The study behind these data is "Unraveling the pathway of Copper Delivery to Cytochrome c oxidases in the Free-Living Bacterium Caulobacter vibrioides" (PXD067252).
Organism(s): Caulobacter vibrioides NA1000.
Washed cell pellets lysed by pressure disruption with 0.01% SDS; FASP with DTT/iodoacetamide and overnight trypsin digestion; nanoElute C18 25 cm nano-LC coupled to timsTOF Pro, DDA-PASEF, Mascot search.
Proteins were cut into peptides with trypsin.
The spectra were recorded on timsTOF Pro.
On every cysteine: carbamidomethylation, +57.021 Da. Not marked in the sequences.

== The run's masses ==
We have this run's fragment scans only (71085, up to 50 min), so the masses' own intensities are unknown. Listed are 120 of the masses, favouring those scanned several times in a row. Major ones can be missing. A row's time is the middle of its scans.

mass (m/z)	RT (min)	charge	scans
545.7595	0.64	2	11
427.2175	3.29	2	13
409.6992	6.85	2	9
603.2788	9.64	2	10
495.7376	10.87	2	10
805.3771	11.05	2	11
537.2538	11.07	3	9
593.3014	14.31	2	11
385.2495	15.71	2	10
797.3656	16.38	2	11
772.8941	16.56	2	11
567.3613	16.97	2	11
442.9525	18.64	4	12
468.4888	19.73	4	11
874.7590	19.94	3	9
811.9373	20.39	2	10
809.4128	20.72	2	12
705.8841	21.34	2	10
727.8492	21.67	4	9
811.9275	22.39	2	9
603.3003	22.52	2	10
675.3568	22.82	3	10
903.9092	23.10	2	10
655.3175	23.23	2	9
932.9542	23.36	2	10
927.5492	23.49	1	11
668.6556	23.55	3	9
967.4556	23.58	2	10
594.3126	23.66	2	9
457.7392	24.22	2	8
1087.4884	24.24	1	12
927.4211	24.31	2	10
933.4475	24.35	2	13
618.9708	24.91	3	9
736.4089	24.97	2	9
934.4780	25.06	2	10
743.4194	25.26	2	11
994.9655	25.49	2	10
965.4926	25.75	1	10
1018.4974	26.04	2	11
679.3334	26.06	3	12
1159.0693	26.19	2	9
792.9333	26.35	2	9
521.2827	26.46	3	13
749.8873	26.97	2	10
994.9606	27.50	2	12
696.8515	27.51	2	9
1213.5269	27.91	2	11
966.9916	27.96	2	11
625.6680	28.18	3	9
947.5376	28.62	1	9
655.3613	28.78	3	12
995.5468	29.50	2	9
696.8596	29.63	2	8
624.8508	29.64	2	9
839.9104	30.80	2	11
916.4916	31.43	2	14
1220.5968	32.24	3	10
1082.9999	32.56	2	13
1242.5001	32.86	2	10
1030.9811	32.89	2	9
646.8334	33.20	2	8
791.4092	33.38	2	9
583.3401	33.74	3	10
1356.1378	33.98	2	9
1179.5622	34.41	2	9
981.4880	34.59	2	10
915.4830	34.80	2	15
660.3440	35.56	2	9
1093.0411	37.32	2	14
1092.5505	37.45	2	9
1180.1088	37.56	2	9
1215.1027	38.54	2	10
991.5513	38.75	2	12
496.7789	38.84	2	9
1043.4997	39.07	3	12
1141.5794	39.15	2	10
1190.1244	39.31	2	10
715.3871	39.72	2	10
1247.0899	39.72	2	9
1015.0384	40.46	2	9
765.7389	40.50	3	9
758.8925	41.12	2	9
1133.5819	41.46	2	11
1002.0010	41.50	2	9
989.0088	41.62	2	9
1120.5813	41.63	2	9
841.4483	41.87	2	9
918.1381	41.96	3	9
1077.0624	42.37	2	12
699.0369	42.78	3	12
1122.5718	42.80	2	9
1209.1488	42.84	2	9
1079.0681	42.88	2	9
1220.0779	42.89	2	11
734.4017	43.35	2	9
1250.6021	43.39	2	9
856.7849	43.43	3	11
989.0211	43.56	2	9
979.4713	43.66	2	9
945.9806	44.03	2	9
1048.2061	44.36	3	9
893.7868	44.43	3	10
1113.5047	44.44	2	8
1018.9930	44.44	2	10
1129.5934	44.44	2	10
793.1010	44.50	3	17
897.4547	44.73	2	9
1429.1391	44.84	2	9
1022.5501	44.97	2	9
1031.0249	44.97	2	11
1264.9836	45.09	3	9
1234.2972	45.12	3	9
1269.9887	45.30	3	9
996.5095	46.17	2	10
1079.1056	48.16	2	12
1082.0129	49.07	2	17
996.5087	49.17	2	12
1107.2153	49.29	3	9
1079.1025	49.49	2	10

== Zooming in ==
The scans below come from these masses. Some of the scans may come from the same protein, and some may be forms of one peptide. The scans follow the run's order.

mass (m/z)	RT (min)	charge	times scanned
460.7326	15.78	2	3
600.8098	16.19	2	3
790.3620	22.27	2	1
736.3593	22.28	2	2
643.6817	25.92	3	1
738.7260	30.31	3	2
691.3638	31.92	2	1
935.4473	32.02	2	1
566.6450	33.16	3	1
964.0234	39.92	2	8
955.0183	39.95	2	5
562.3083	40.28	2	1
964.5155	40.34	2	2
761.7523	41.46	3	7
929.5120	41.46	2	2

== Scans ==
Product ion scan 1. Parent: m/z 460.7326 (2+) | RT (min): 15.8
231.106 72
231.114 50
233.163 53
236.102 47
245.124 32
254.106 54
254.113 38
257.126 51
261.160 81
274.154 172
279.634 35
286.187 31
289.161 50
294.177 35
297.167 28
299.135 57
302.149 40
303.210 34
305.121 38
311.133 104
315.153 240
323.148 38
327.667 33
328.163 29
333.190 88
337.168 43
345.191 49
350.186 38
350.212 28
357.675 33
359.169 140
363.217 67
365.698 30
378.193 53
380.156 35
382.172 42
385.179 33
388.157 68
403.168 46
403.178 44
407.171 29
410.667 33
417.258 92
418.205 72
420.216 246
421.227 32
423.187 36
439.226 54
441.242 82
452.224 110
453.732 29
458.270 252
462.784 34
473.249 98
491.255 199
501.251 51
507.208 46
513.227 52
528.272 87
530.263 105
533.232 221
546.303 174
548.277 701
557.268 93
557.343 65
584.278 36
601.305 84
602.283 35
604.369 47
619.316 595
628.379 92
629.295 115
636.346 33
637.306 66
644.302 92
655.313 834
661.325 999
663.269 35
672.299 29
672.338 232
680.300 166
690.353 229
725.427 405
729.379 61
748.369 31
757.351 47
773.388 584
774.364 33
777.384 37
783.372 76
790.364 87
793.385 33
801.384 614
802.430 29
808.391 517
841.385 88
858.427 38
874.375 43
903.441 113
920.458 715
Sequence: FT(-h2o)AAGASTGR (90%)
Source protein: TonB-dependent outer membrane channel HutA (hutA, A0A0H3CA06)
Assigned peaks: 231.114 is b2, 274.154 is a3, 302.149 is b3, 333.190 is y3, 337.168 is y8-NH3++, 378.193 is y9-H2O++, 420.216 is y4, 452.224 is precursor-NH3++, 473.249 is y5-H2O, 491.255 is y5, 501.251 is b6, 530.263 is y6-H2O, 548.277 is y6, 601.305 is y7-H2O, 602.283 is y7-NH3, 619.316 is y7, 672.338 is y8-H2O, 690.353 is y8, 773.388 is y9, 920.458 is precursor

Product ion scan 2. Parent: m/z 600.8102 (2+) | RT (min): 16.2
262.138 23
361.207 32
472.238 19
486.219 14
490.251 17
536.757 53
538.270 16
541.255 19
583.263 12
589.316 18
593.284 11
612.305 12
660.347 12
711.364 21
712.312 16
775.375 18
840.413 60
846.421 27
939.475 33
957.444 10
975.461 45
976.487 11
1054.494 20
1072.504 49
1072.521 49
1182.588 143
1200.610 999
Sequence: KPEADAVEVDK (99%)
Source protein: TonB-dependent outer membrane channel HutA (hutA, A0A0H3CA06)
Assigned peaks: 262.138 is y2, 361.207 is y3, 472.238 is y4-H2O, 490.251 is y4, 536.757 is y10++, 541.255 is b5, 589.316 is y5, 612.305 is b6, 660.347 is y6, 711.364 is b7, 775.375 is y7, 840.413 is b8, 846.421 is y8, 939.475 is b9, 957.444 is y9-H2O, 975.461 is y9, 1054.494 is b10, 1072.521 is y10, 1200.610 is precursor

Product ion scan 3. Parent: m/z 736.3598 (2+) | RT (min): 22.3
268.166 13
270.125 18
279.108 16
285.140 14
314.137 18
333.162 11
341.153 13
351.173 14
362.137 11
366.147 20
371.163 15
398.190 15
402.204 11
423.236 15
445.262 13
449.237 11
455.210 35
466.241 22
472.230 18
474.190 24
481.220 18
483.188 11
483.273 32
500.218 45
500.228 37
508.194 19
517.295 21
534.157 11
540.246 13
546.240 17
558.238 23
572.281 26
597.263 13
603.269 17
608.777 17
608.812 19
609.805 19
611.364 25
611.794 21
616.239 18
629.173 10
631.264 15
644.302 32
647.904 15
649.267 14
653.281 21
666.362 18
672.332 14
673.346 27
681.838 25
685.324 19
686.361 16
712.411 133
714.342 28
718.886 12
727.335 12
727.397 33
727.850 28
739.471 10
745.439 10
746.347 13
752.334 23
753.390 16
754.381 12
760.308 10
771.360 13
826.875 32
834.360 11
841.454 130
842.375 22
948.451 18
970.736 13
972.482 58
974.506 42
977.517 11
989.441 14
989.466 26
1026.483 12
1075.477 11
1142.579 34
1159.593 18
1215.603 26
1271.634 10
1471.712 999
Sequence: AGQGWMETKPGPGR (99%)
Source protein: Alpha-1,2-mannosidase (CCNA_00567, A0A0H3C749)
Assigned peaks: 362.137 is internal-MET, 466.241 is y5-NH3, 472.230 is a5, 483.273 is y5, 500.228 is b5, 603.269 is a6, 611.364 is y6, 611.794 is b12-H2O++, 631.264 is b6, 672.332 is y12++, 712.411 is y7, 727.850 is precursor-NH3++, 760.308 is b7, 841.454 is y8, 972.482 is y9, 989.441 is b9, 1215.603 is y11, 1471.712 is precursor

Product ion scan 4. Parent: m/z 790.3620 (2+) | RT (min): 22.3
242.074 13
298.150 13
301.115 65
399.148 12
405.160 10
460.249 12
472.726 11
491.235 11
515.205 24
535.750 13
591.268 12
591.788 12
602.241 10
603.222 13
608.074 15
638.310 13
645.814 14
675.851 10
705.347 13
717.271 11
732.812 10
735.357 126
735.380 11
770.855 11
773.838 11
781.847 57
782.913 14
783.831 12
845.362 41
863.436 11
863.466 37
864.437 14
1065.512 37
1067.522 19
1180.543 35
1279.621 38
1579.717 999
Sequence: NGEVDSDKPFMQGR (99%)
Source protein: Alpha-1,2-mannosidase (CCNA_00567, A0A0H3C749)
Assigned peaks: 301.115 is b3, 491.235 is y4, 515.205 is b5, 602.241 is b6, 638.310 is y5, 717.271 is b7, 735.357 is y6, 781.847 is precursor-NH3++, 845.362 is b8, 863.466 is y7, 1065.512 is y9, 1180.543 is y10, 1279.621 is y11, 1579.717 is precursor

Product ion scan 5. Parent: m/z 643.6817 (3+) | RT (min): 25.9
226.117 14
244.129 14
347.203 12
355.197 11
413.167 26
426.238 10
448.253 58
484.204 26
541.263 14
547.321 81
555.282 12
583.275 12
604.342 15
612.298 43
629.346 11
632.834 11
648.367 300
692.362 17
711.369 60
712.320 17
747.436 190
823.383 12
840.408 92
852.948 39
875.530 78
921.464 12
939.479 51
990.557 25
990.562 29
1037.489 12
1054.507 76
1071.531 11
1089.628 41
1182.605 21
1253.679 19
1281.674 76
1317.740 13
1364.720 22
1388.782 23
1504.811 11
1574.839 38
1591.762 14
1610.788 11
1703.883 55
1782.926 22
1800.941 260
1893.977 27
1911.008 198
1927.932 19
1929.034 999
Relative to scan 2, this peptide measures about 728.42 Da heavier. The peaks in common include that scan's b5, b6, b7, b8, b9 and b10. Shifted by that mass: that scan's y2 to 990.557 (y9 here), y3 to 1089.628 (y10 here), y5 to 1317.740 (y12 here), y6 to 1388.782 (y13 here), y8 to 1574.839 (y15 here).
Sequence: KPEADAVEVDKVTVTATR (99%)
Source protein: TonB-dependent outer membrane channel HutA (hutA, A0A0H3CA06)
Assigned peaks: 244.129 is internal-DK, 347.203 is y3, 355.197 is b3, 413.167 is internal-PEAD, 426.238 is b4, 448.253 is y4, 484.204 is internal-PEADA, 541.263 is b5, 547.321 is y5, 583.275 is internal-PEADAV, 612.298 is b6, 648.367 is y6, 711.369 is b7, 747.436 is y7, 823.383 is b8-NH3, 840.408 is b8, 875.530 is y8, 921.464 is b9-H2O, 939.479 is b9, 990.557 is y9, 1037.489 is b10-NH3, 1054.507 is b10, 1089.628 is y10, 1182.605 is b11, 1253.679 is a12, 1281.674 is b12, 1317.740 is y12, 1364.720 is b13-H2O, 1388.782 is y13, 1574.839 is y15, 1703.883 is y16, 1782.926 is y17-H2O, 1800.941 is y17, 1929.034 is precursor

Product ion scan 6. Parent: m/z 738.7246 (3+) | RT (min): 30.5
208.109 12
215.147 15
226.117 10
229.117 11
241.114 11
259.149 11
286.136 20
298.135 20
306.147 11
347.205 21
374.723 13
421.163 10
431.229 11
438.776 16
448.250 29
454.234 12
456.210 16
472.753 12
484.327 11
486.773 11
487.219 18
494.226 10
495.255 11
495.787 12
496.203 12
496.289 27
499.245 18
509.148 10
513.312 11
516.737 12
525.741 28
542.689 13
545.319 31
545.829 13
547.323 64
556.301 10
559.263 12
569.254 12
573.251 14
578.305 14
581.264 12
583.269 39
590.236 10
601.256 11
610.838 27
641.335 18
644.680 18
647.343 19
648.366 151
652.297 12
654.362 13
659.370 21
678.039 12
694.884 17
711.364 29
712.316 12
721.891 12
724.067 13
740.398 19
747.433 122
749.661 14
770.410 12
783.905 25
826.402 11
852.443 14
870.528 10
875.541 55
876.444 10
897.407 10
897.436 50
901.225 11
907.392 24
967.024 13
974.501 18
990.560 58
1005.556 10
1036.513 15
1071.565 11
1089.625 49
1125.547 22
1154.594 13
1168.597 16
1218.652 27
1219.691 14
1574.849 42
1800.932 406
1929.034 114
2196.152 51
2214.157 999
Compared with scan 5, the neutral mass is about 285.13 Da heavier. The peaks in common include that scan's y5, y6, y7, y8, y9, y10, y15 and y17. Shifted by that mass: that scan's b4 to 711.364 (b7 here), b5 to 826.402 (b8 here), b6 to 897.436 (b9 here), b8 to 1125.547 (b11 here).
Sequence: DAVKPEADAVEVDKVTVTATR (99%)
Source protein: TonB-dependent outer membrane channel HutA (hutA, A0A0H3CA06)
Assigned peaks: 229.117 is internal-VE, 286.136 is b3, 347.205 is y3, 431.229 is y4-NH3, 448.250 is y4, 486.773 is y9-H2O++, 495.787 is y9++, 545.319 is y10++, 547.323 is y5, 583.269 is internal-PEADAV, 648.366 is y6, 659.370 is y12++, 694.884 is y13++, 711.364 is b7, 747.433 is y7, 783.905 is b15++, 826.402 is b8, 852.443 is y16++, 875.541 is y8, 897.436 is b9, 990.560 is y9, 1005.556 is y19-H2O++, 1089.625 is y10, 1125.547 is b11, 1218.652 is y11, 1574.849 is y15, 1800.932 is y17, 1929.034 is y18, 2214.157 is precursor

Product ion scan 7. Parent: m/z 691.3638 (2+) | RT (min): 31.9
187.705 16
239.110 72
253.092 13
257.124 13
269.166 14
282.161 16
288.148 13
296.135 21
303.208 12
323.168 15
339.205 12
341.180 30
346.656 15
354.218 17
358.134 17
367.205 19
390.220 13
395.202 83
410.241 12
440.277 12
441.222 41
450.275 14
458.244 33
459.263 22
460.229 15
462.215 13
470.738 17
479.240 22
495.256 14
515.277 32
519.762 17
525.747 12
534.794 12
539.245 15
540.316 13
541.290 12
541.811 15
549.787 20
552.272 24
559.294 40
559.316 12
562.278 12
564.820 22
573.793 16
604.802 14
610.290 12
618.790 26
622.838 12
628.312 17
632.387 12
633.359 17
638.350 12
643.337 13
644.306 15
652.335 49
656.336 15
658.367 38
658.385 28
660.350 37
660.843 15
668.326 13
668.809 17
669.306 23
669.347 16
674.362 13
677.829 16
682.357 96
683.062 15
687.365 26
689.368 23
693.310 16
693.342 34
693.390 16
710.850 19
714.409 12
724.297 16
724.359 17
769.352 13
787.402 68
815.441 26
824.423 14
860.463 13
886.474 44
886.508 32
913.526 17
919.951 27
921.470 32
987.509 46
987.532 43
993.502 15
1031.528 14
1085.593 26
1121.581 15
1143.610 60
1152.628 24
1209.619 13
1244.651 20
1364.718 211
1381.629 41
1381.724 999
Sequence: HTGVTVEVTPWR (99%)
Source protein: Cytosolic protein (CCNA_01219, A0A0H3C6T2)
Assigned peaks: 239.110 is b2, 296.135 is b3, 367.205 is a4, 395.202 is b4, 441.222 is y3-NH3, 458.244 is y3, 534.794 is y9-H2O++, 541.290 is y4-H2O, 559.294 is y4, 622.838 is y11++, 658.367 is y5, 682.357 is precursor-H2O++, 724.359 is b7, 787.402 is y6, 886.474 is y7, 987.532 is y8, 1143.610 is y10, 1244.651 is y11, 1381.724 is precursor

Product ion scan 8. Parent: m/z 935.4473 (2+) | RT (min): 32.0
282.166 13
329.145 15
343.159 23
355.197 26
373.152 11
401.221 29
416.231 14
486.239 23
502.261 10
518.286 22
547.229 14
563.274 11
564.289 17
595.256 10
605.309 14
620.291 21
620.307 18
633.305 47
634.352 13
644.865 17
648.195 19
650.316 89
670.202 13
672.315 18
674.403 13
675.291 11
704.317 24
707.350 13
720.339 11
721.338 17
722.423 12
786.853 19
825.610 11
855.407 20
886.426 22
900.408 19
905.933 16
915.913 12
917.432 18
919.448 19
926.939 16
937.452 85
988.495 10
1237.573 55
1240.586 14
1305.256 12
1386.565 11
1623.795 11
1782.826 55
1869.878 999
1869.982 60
Sequence: SPIMGFSYTHVSGTGGSGK (99%)
Source protein: Alpha-1,2-mannosidase (CCNA_00567, A0A0H3C749)
Assigned peaks: 486.239 is b5, 563.274 is y7, 605.309 is a6, 633.305 is b6, 650.316 is y8, 720.339 is b7, 721.338 is y15++, 786.853 is y16++, 886.426 is y10, 926.939 is precursor-NH3++, 1237.573 is y13, 1782.826 is y18, 1869.878 is precursor

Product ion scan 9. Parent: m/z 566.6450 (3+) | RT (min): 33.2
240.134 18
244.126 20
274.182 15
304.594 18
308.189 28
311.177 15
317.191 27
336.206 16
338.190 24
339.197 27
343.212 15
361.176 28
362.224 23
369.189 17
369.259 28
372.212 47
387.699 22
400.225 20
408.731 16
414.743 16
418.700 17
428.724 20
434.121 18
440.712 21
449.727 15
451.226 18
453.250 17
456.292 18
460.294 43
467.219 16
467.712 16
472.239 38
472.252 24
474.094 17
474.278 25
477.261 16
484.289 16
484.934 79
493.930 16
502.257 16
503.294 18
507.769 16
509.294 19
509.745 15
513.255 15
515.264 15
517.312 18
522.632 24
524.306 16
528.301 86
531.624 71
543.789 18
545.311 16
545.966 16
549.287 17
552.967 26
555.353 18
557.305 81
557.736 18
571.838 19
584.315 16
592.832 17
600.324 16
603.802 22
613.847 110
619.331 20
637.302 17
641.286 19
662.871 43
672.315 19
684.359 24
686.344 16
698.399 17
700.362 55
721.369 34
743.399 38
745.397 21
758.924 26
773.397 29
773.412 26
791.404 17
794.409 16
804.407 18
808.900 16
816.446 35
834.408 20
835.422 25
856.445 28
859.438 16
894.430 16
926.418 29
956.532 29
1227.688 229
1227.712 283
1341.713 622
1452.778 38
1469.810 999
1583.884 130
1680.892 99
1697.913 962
Sequence: DIKDLVRDEPGVSVR (99%)
Source protein: TonB-dependent outer membrane channel HutA (hutA, A0A0H3CA06)
Assigned peaks: 274.182 is y2, 339.197 is b3-H2O, 343.212 is y3-H2O, 369.259 is internal-LVR, 372.212 is y7++, 460.294 is y4, 472.239 is b4, 484.289 is internal-DLVR, 507.769 is y9++, 517.312 is y5, 528.301 is y14+++, 557.305 is y10++, 613.847 is y11++, 743.399 is y7, 1341.713 is y12, 1452.778 is y13-NH3, 1469.810 is y13, 1697.913 is precursor

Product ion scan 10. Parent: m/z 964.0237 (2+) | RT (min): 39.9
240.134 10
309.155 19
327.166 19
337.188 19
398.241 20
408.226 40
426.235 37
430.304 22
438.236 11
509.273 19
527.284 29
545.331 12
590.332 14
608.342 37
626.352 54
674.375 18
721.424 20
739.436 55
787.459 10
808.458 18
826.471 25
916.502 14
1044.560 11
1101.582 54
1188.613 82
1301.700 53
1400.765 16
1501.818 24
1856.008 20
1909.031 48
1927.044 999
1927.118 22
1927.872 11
Sequence: APASVTVISGQEIEDGLIK (99%)
Source protein: TonB-dependent outer membrane channel HutA (hutA, A0A0H3CA06)
Assigned peaks: 240.134 is b3, 309.155 is b4-H2O, 327.166 is b4, 398.241 is a5, 408.226 is b5-H2O, 426.235 is b5, 430.304 is y4, 509.273 is b6-H2O, 527.284 is b6, 545.331 is y5, 608.342 is b7-H2O, 626.352 is b7, 674.375 is y6, 721.424 is b8-H2O, 739.436 is b8, 787.459 is y7, 808.458 is b9-H2O, 826.471 is b9, 916.502 is y8, 1044.560 is y9, 1101.582 is y10, 1188.613 is y11, 1301.700 is y12, 1400.765 is y13, 1501.818 is y14, 1856.008 is y18, 1927.044 is precursor

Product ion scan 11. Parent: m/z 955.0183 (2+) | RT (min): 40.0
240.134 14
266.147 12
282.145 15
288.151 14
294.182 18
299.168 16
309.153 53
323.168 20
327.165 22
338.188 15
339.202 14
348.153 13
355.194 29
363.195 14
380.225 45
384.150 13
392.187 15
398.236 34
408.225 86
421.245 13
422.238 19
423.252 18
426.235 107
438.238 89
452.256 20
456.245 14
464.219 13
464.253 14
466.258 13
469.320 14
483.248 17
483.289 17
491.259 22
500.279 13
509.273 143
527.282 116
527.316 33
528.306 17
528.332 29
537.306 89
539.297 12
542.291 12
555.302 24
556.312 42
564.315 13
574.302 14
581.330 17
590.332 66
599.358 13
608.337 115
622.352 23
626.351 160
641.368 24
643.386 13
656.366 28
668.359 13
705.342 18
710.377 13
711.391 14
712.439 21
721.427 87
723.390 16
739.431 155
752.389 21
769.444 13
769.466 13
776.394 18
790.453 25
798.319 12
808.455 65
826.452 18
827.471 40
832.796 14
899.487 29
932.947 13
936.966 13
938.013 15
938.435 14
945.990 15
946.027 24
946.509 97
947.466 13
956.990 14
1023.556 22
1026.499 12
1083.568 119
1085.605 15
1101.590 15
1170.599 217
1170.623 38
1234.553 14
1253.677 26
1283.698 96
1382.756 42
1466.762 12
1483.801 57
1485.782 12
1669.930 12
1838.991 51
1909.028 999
Relative to scan 10, this peptide measures about 18.01 Da lighter. Shared peaks include scan 10's b3, b4, b5, b6, b7 and b8. Moved by the same mass: that scan's y5 to 527.316, y6 to 656.366, y7 to 769.444, y10 to 1083.568, y11 to 1170.599.
Sequence: APASVTVISGQEIED(-h2o)GLIK (60%); alternatively APASVTVISGQEIE(-h2o)DGLIK (25%)
Same sequence; the site is what is uncertain.
Source protein: TonB-dependent outer membrane channel HutA (hutA, A0A0H3CA06)
Assigned peaks (top candidate): 240.134 is b3, 309.153 is b4-H2O, 327.165 is b4, 408.225 is b5-H2O, 426.235 is b5, 456.245 is internal-PASVT, 509.273 is b6-H2O, 527.282 is b6, 527.316 is y5, 542.291 is y10++, 608.337 is b7-H2O, 626.351 is b7, 656.366 is y6, 721.427 is b8-H2O, 739.431 is b8, 769.444 is y7, 808.455 is b9-H2O, 946.027 is precursor-H2O++, 946.509 is precursor-NH3++, 1083.568 is y10, 1170.599 is y11, 1253.677 is b13, 1283.698 is y12, 1382.756 is y13, 1466.762 is y14-NH3, 1483.801 is y14, 1909.028 is precursor

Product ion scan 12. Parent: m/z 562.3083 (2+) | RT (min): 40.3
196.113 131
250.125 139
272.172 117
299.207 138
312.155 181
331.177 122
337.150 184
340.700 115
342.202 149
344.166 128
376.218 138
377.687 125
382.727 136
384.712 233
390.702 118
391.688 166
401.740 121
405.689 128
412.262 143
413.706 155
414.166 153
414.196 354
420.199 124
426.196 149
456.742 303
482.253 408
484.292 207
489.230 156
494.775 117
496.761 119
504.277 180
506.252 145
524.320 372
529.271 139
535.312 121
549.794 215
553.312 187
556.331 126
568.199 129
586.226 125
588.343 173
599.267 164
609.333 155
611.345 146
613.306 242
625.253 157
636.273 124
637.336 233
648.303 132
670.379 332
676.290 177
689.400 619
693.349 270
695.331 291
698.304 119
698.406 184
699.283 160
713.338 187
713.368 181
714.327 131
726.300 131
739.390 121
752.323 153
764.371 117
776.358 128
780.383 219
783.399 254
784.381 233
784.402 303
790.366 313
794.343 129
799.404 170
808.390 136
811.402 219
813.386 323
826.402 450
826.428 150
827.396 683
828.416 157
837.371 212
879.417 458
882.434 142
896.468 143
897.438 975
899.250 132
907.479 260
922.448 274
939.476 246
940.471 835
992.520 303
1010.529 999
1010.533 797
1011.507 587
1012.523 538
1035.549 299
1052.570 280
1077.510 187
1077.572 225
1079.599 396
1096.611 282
Sequence: unknown

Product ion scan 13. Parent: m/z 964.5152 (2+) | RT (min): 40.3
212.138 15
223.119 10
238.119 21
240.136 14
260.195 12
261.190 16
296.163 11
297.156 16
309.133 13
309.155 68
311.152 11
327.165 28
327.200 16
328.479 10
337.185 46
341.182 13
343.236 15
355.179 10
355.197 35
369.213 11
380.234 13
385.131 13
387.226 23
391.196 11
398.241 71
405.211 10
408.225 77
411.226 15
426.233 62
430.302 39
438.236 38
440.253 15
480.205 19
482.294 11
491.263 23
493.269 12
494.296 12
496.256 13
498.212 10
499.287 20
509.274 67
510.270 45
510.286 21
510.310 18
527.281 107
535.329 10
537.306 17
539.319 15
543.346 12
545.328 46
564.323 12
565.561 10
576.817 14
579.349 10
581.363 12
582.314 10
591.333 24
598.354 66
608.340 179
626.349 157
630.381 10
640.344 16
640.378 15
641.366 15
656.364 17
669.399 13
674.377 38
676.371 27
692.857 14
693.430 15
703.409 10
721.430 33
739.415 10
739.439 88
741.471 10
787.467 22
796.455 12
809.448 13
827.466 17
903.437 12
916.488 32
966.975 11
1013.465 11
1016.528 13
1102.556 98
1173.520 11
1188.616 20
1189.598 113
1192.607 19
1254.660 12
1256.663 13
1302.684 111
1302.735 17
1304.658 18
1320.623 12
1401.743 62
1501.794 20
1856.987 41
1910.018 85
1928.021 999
Compared with scan 10, this peptide measures about 0.98 Da heavier. Shared peaks include scan 10's b6, b7, b8, y4, y5, y6, y7 and y8. Moved by the same mass: that scan's y10 to 1102.556, y11 to 1189.598, y12 to 1302.684, y13 to 1401.743, y18 to 1856.987.
Sequence: APASVTVISGQ(deam)EIEDGLIK (95%)
Source protein: TonB-dependent outer membrane channel HutA (hutA, A0A0H3CA06)
Assigned peaks: 212.138 is a3, 240.136 is b3, 260.195 is y2, 309.155 is b4-H2O, 327.165 is b4, 355.197 is internal-PASV, 387.226 is internal-SVTV, 398.241 is a5, 408.225 is b5-H2O, 426.233 is b5, 430.302 is y4, 499.287 is a6, 509.274 is b6-H2O, 527.281 is b6, 545.328 is y5, 598.354 is a7, 608.340 is b7-H2O, 626.349 is b7, 656.364 is y6-H2O, 674.377 is y6, 692.857 is y13-NH3++, 721.430 is b8-H2O, 739.439 is b8, 787.467 is y7, 916.488 is y8, 1102.556 is y10, 1189.598 is y11, 1254.660 is b13, 1302.684 is y12, 1401.743 is y13, 1856.987 is y18, 1928.021 is precursor

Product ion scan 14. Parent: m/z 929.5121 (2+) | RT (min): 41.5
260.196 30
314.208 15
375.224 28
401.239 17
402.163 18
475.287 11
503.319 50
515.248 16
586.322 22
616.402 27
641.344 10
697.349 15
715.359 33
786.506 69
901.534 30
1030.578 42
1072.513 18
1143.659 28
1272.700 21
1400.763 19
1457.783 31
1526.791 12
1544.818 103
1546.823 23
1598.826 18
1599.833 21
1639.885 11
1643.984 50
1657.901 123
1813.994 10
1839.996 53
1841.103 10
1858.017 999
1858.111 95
Sequence: TVISGQEIEDGLIKDIK (99%)
Source protein: TonB-dependent outer membrane channel HutA (hutA, A0A0H3CA06)
Assigned peaks: 260.196 is y2, 314.208 is b3, 375.224 is y3, 401.239 is b4, 402.163 is internal-SGQE, 503.319 is y4, 586.322 is b6, 616.402 is y5, 697.349 is b7-H2O, 715.359 is b7, 786.506 is y7, 901.534 is y8, 1030.578 is y9, 1072.513 is b10, 1143.659 is y10, 1272.700 is y11, 1400.763 is y12, 1457.783 is y13, 1544.818 is y14, 1598.826 is b15, 1599.833 is b15 M+1, 1639.885 is y15-H2O, 1657.901 is y15, 1858.017 is precursor

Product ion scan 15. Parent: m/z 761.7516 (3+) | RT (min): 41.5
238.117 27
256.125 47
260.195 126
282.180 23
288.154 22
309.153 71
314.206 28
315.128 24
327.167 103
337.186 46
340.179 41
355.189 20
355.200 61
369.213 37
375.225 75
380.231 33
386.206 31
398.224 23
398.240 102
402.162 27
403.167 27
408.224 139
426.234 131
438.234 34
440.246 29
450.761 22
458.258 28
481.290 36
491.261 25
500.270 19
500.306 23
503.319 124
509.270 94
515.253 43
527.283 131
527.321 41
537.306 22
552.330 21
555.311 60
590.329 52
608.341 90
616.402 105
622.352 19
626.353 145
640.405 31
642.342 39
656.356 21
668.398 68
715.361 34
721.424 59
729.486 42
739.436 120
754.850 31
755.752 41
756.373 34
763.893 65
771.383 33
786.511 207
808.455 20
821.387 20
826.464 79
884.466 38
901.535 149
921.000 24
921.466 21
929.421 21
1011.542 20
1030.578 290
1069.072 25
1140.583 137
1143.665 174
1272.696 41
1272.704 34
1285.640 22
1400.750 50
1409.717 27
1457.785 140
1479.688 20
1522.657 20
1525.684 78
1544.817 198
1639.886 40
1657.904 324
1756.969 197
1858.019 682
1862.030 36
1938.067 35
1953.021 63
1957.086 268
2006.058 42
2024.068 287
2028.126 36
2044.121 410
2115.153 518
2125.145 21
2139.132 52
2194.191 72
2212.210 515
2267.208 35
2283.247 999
Against scan 10, the neutral mass is about 356.20 Da heavier. Recurring here: scan 10's b4, b5, b6, b7, b8 and b9. Moved by the same mass: scan 10's y4 to 786.511 (y7 here), y5 to 901.535 (y8 here), y6 to 1030.578 (y9 here), y7 to 1143.665 (y10 here), y8 to 1272.704 (y11 here).
Sequence: APASVTVISGQEIEDGLIKDIK (99%)
Source protein: TonB-dependent outer membrane channel HutA (hutA, A0A0H3CA06)
Assigned peaks: 260.195 is y2, 288.154 is internal-SVT, 309.153 is b4-H2O, 314.206 is internal-TVI, 315.128 is internal-GQE, 327.167 is b4, 355.200 is internal-PASV, 375.225 is y3, 386.206 is internal-ISGQ, 398.240 is a5, 402.162 is internal-SGQE, 408.224 is b5-H2O, 426.234 is b5, 503.319 is y4, 509.270 is b6-H2O, 527.283 is b6, 555.311 is internal-PASVTV, 608.341 is b7-H2O, 616.402 is y5, 626.353 is b7, 721.424 is b8-H2O, 729.486 is y6, 739.436 is b8, 755.752 is precursor-H2O+++, 786.511 is y7, 808.455 is b9-H2O, 826.464 is b9, 901.535 is y8, 921.000 is y17-NH3++, 1011.542 is b11, 1030.578 is y9, 1069.072 is b21++, 1140.583 is b12, 1143.665 is y10, 1272.704 is y11, 1457.785 is y13, 1544.817 is y14, 1639.886 is y15-H2O, 1657.904 is y15, 1756.969 is y16, 1858.019 is y17, 1957.086 is y18, 2006.058 is b20-H2O, 2024.068 is b20, 2044.121 is y19, 2115.153 is y20, 2194.191 is y21-H2O, 2212.210 is y21, 2283.247 is precursor

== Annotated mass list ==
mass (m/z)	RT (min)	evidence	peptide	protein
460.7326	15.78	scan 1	FT(-h2o)AAGASTGR	hutA
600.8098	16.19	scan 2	KPEADAVEVDK	hutA
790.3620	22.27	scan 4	NGEVDSDKPFMQGR	Alpha-1,2-mannosidase (A0A0H3C749)
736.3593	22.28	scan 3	AGQGWMETKPGPGR	Alpha-1,2-mannosidase (A0A0H3C749)
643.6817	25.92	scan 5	KPEADAVEVDKVTVTATR	hutA
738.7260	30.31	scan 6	DAVKPEADAVEVDKVTVTATR	hutA
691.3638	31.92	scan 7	HTGVTVEVTPWR	Cytosolic protein (A0A0H3C6T2)
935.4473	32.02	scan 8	SPIMGFSYTHVSGTGGSGK	Alpha-1,2-mannosidase (A0A0H3C749)
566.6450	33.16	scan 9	DIKDLVRDEPGVSVR	hutA
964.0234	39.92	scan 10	APASVTVISGQEIEDGLIK	hutA
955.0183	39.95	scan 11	APASVTVISGQEIED(-h2o)GLIK (site uncertain)	hutA
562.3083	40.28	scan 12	no label	-
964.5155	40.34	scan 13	APASVTVISGQ(deam)EIEDGLIK	hutA
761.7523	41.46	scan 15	APASVTVISGQEIEDGLIKDIK	hutA
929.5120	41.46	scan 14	TVISGQEIEDGLIKDIK	hutA

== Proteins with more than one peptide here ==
- Scans 1, 2, 5, 6, 9, 10, 11, 13, 14 and 15: 8 peptides of TonB-dependent outer membrane channel HutA (hutA, A0A0H3CA06). These scans cover residues 25-45, 53-86 and 92-101 of its 733 residues.
- Scans 3, 4 and 8: 3 peptides of Alpha-1,2-mannosidase (CCNA_00567, A0A0H3C749). These scans cover residues 84-102, 236-249 and 466-479 of its 770 residues.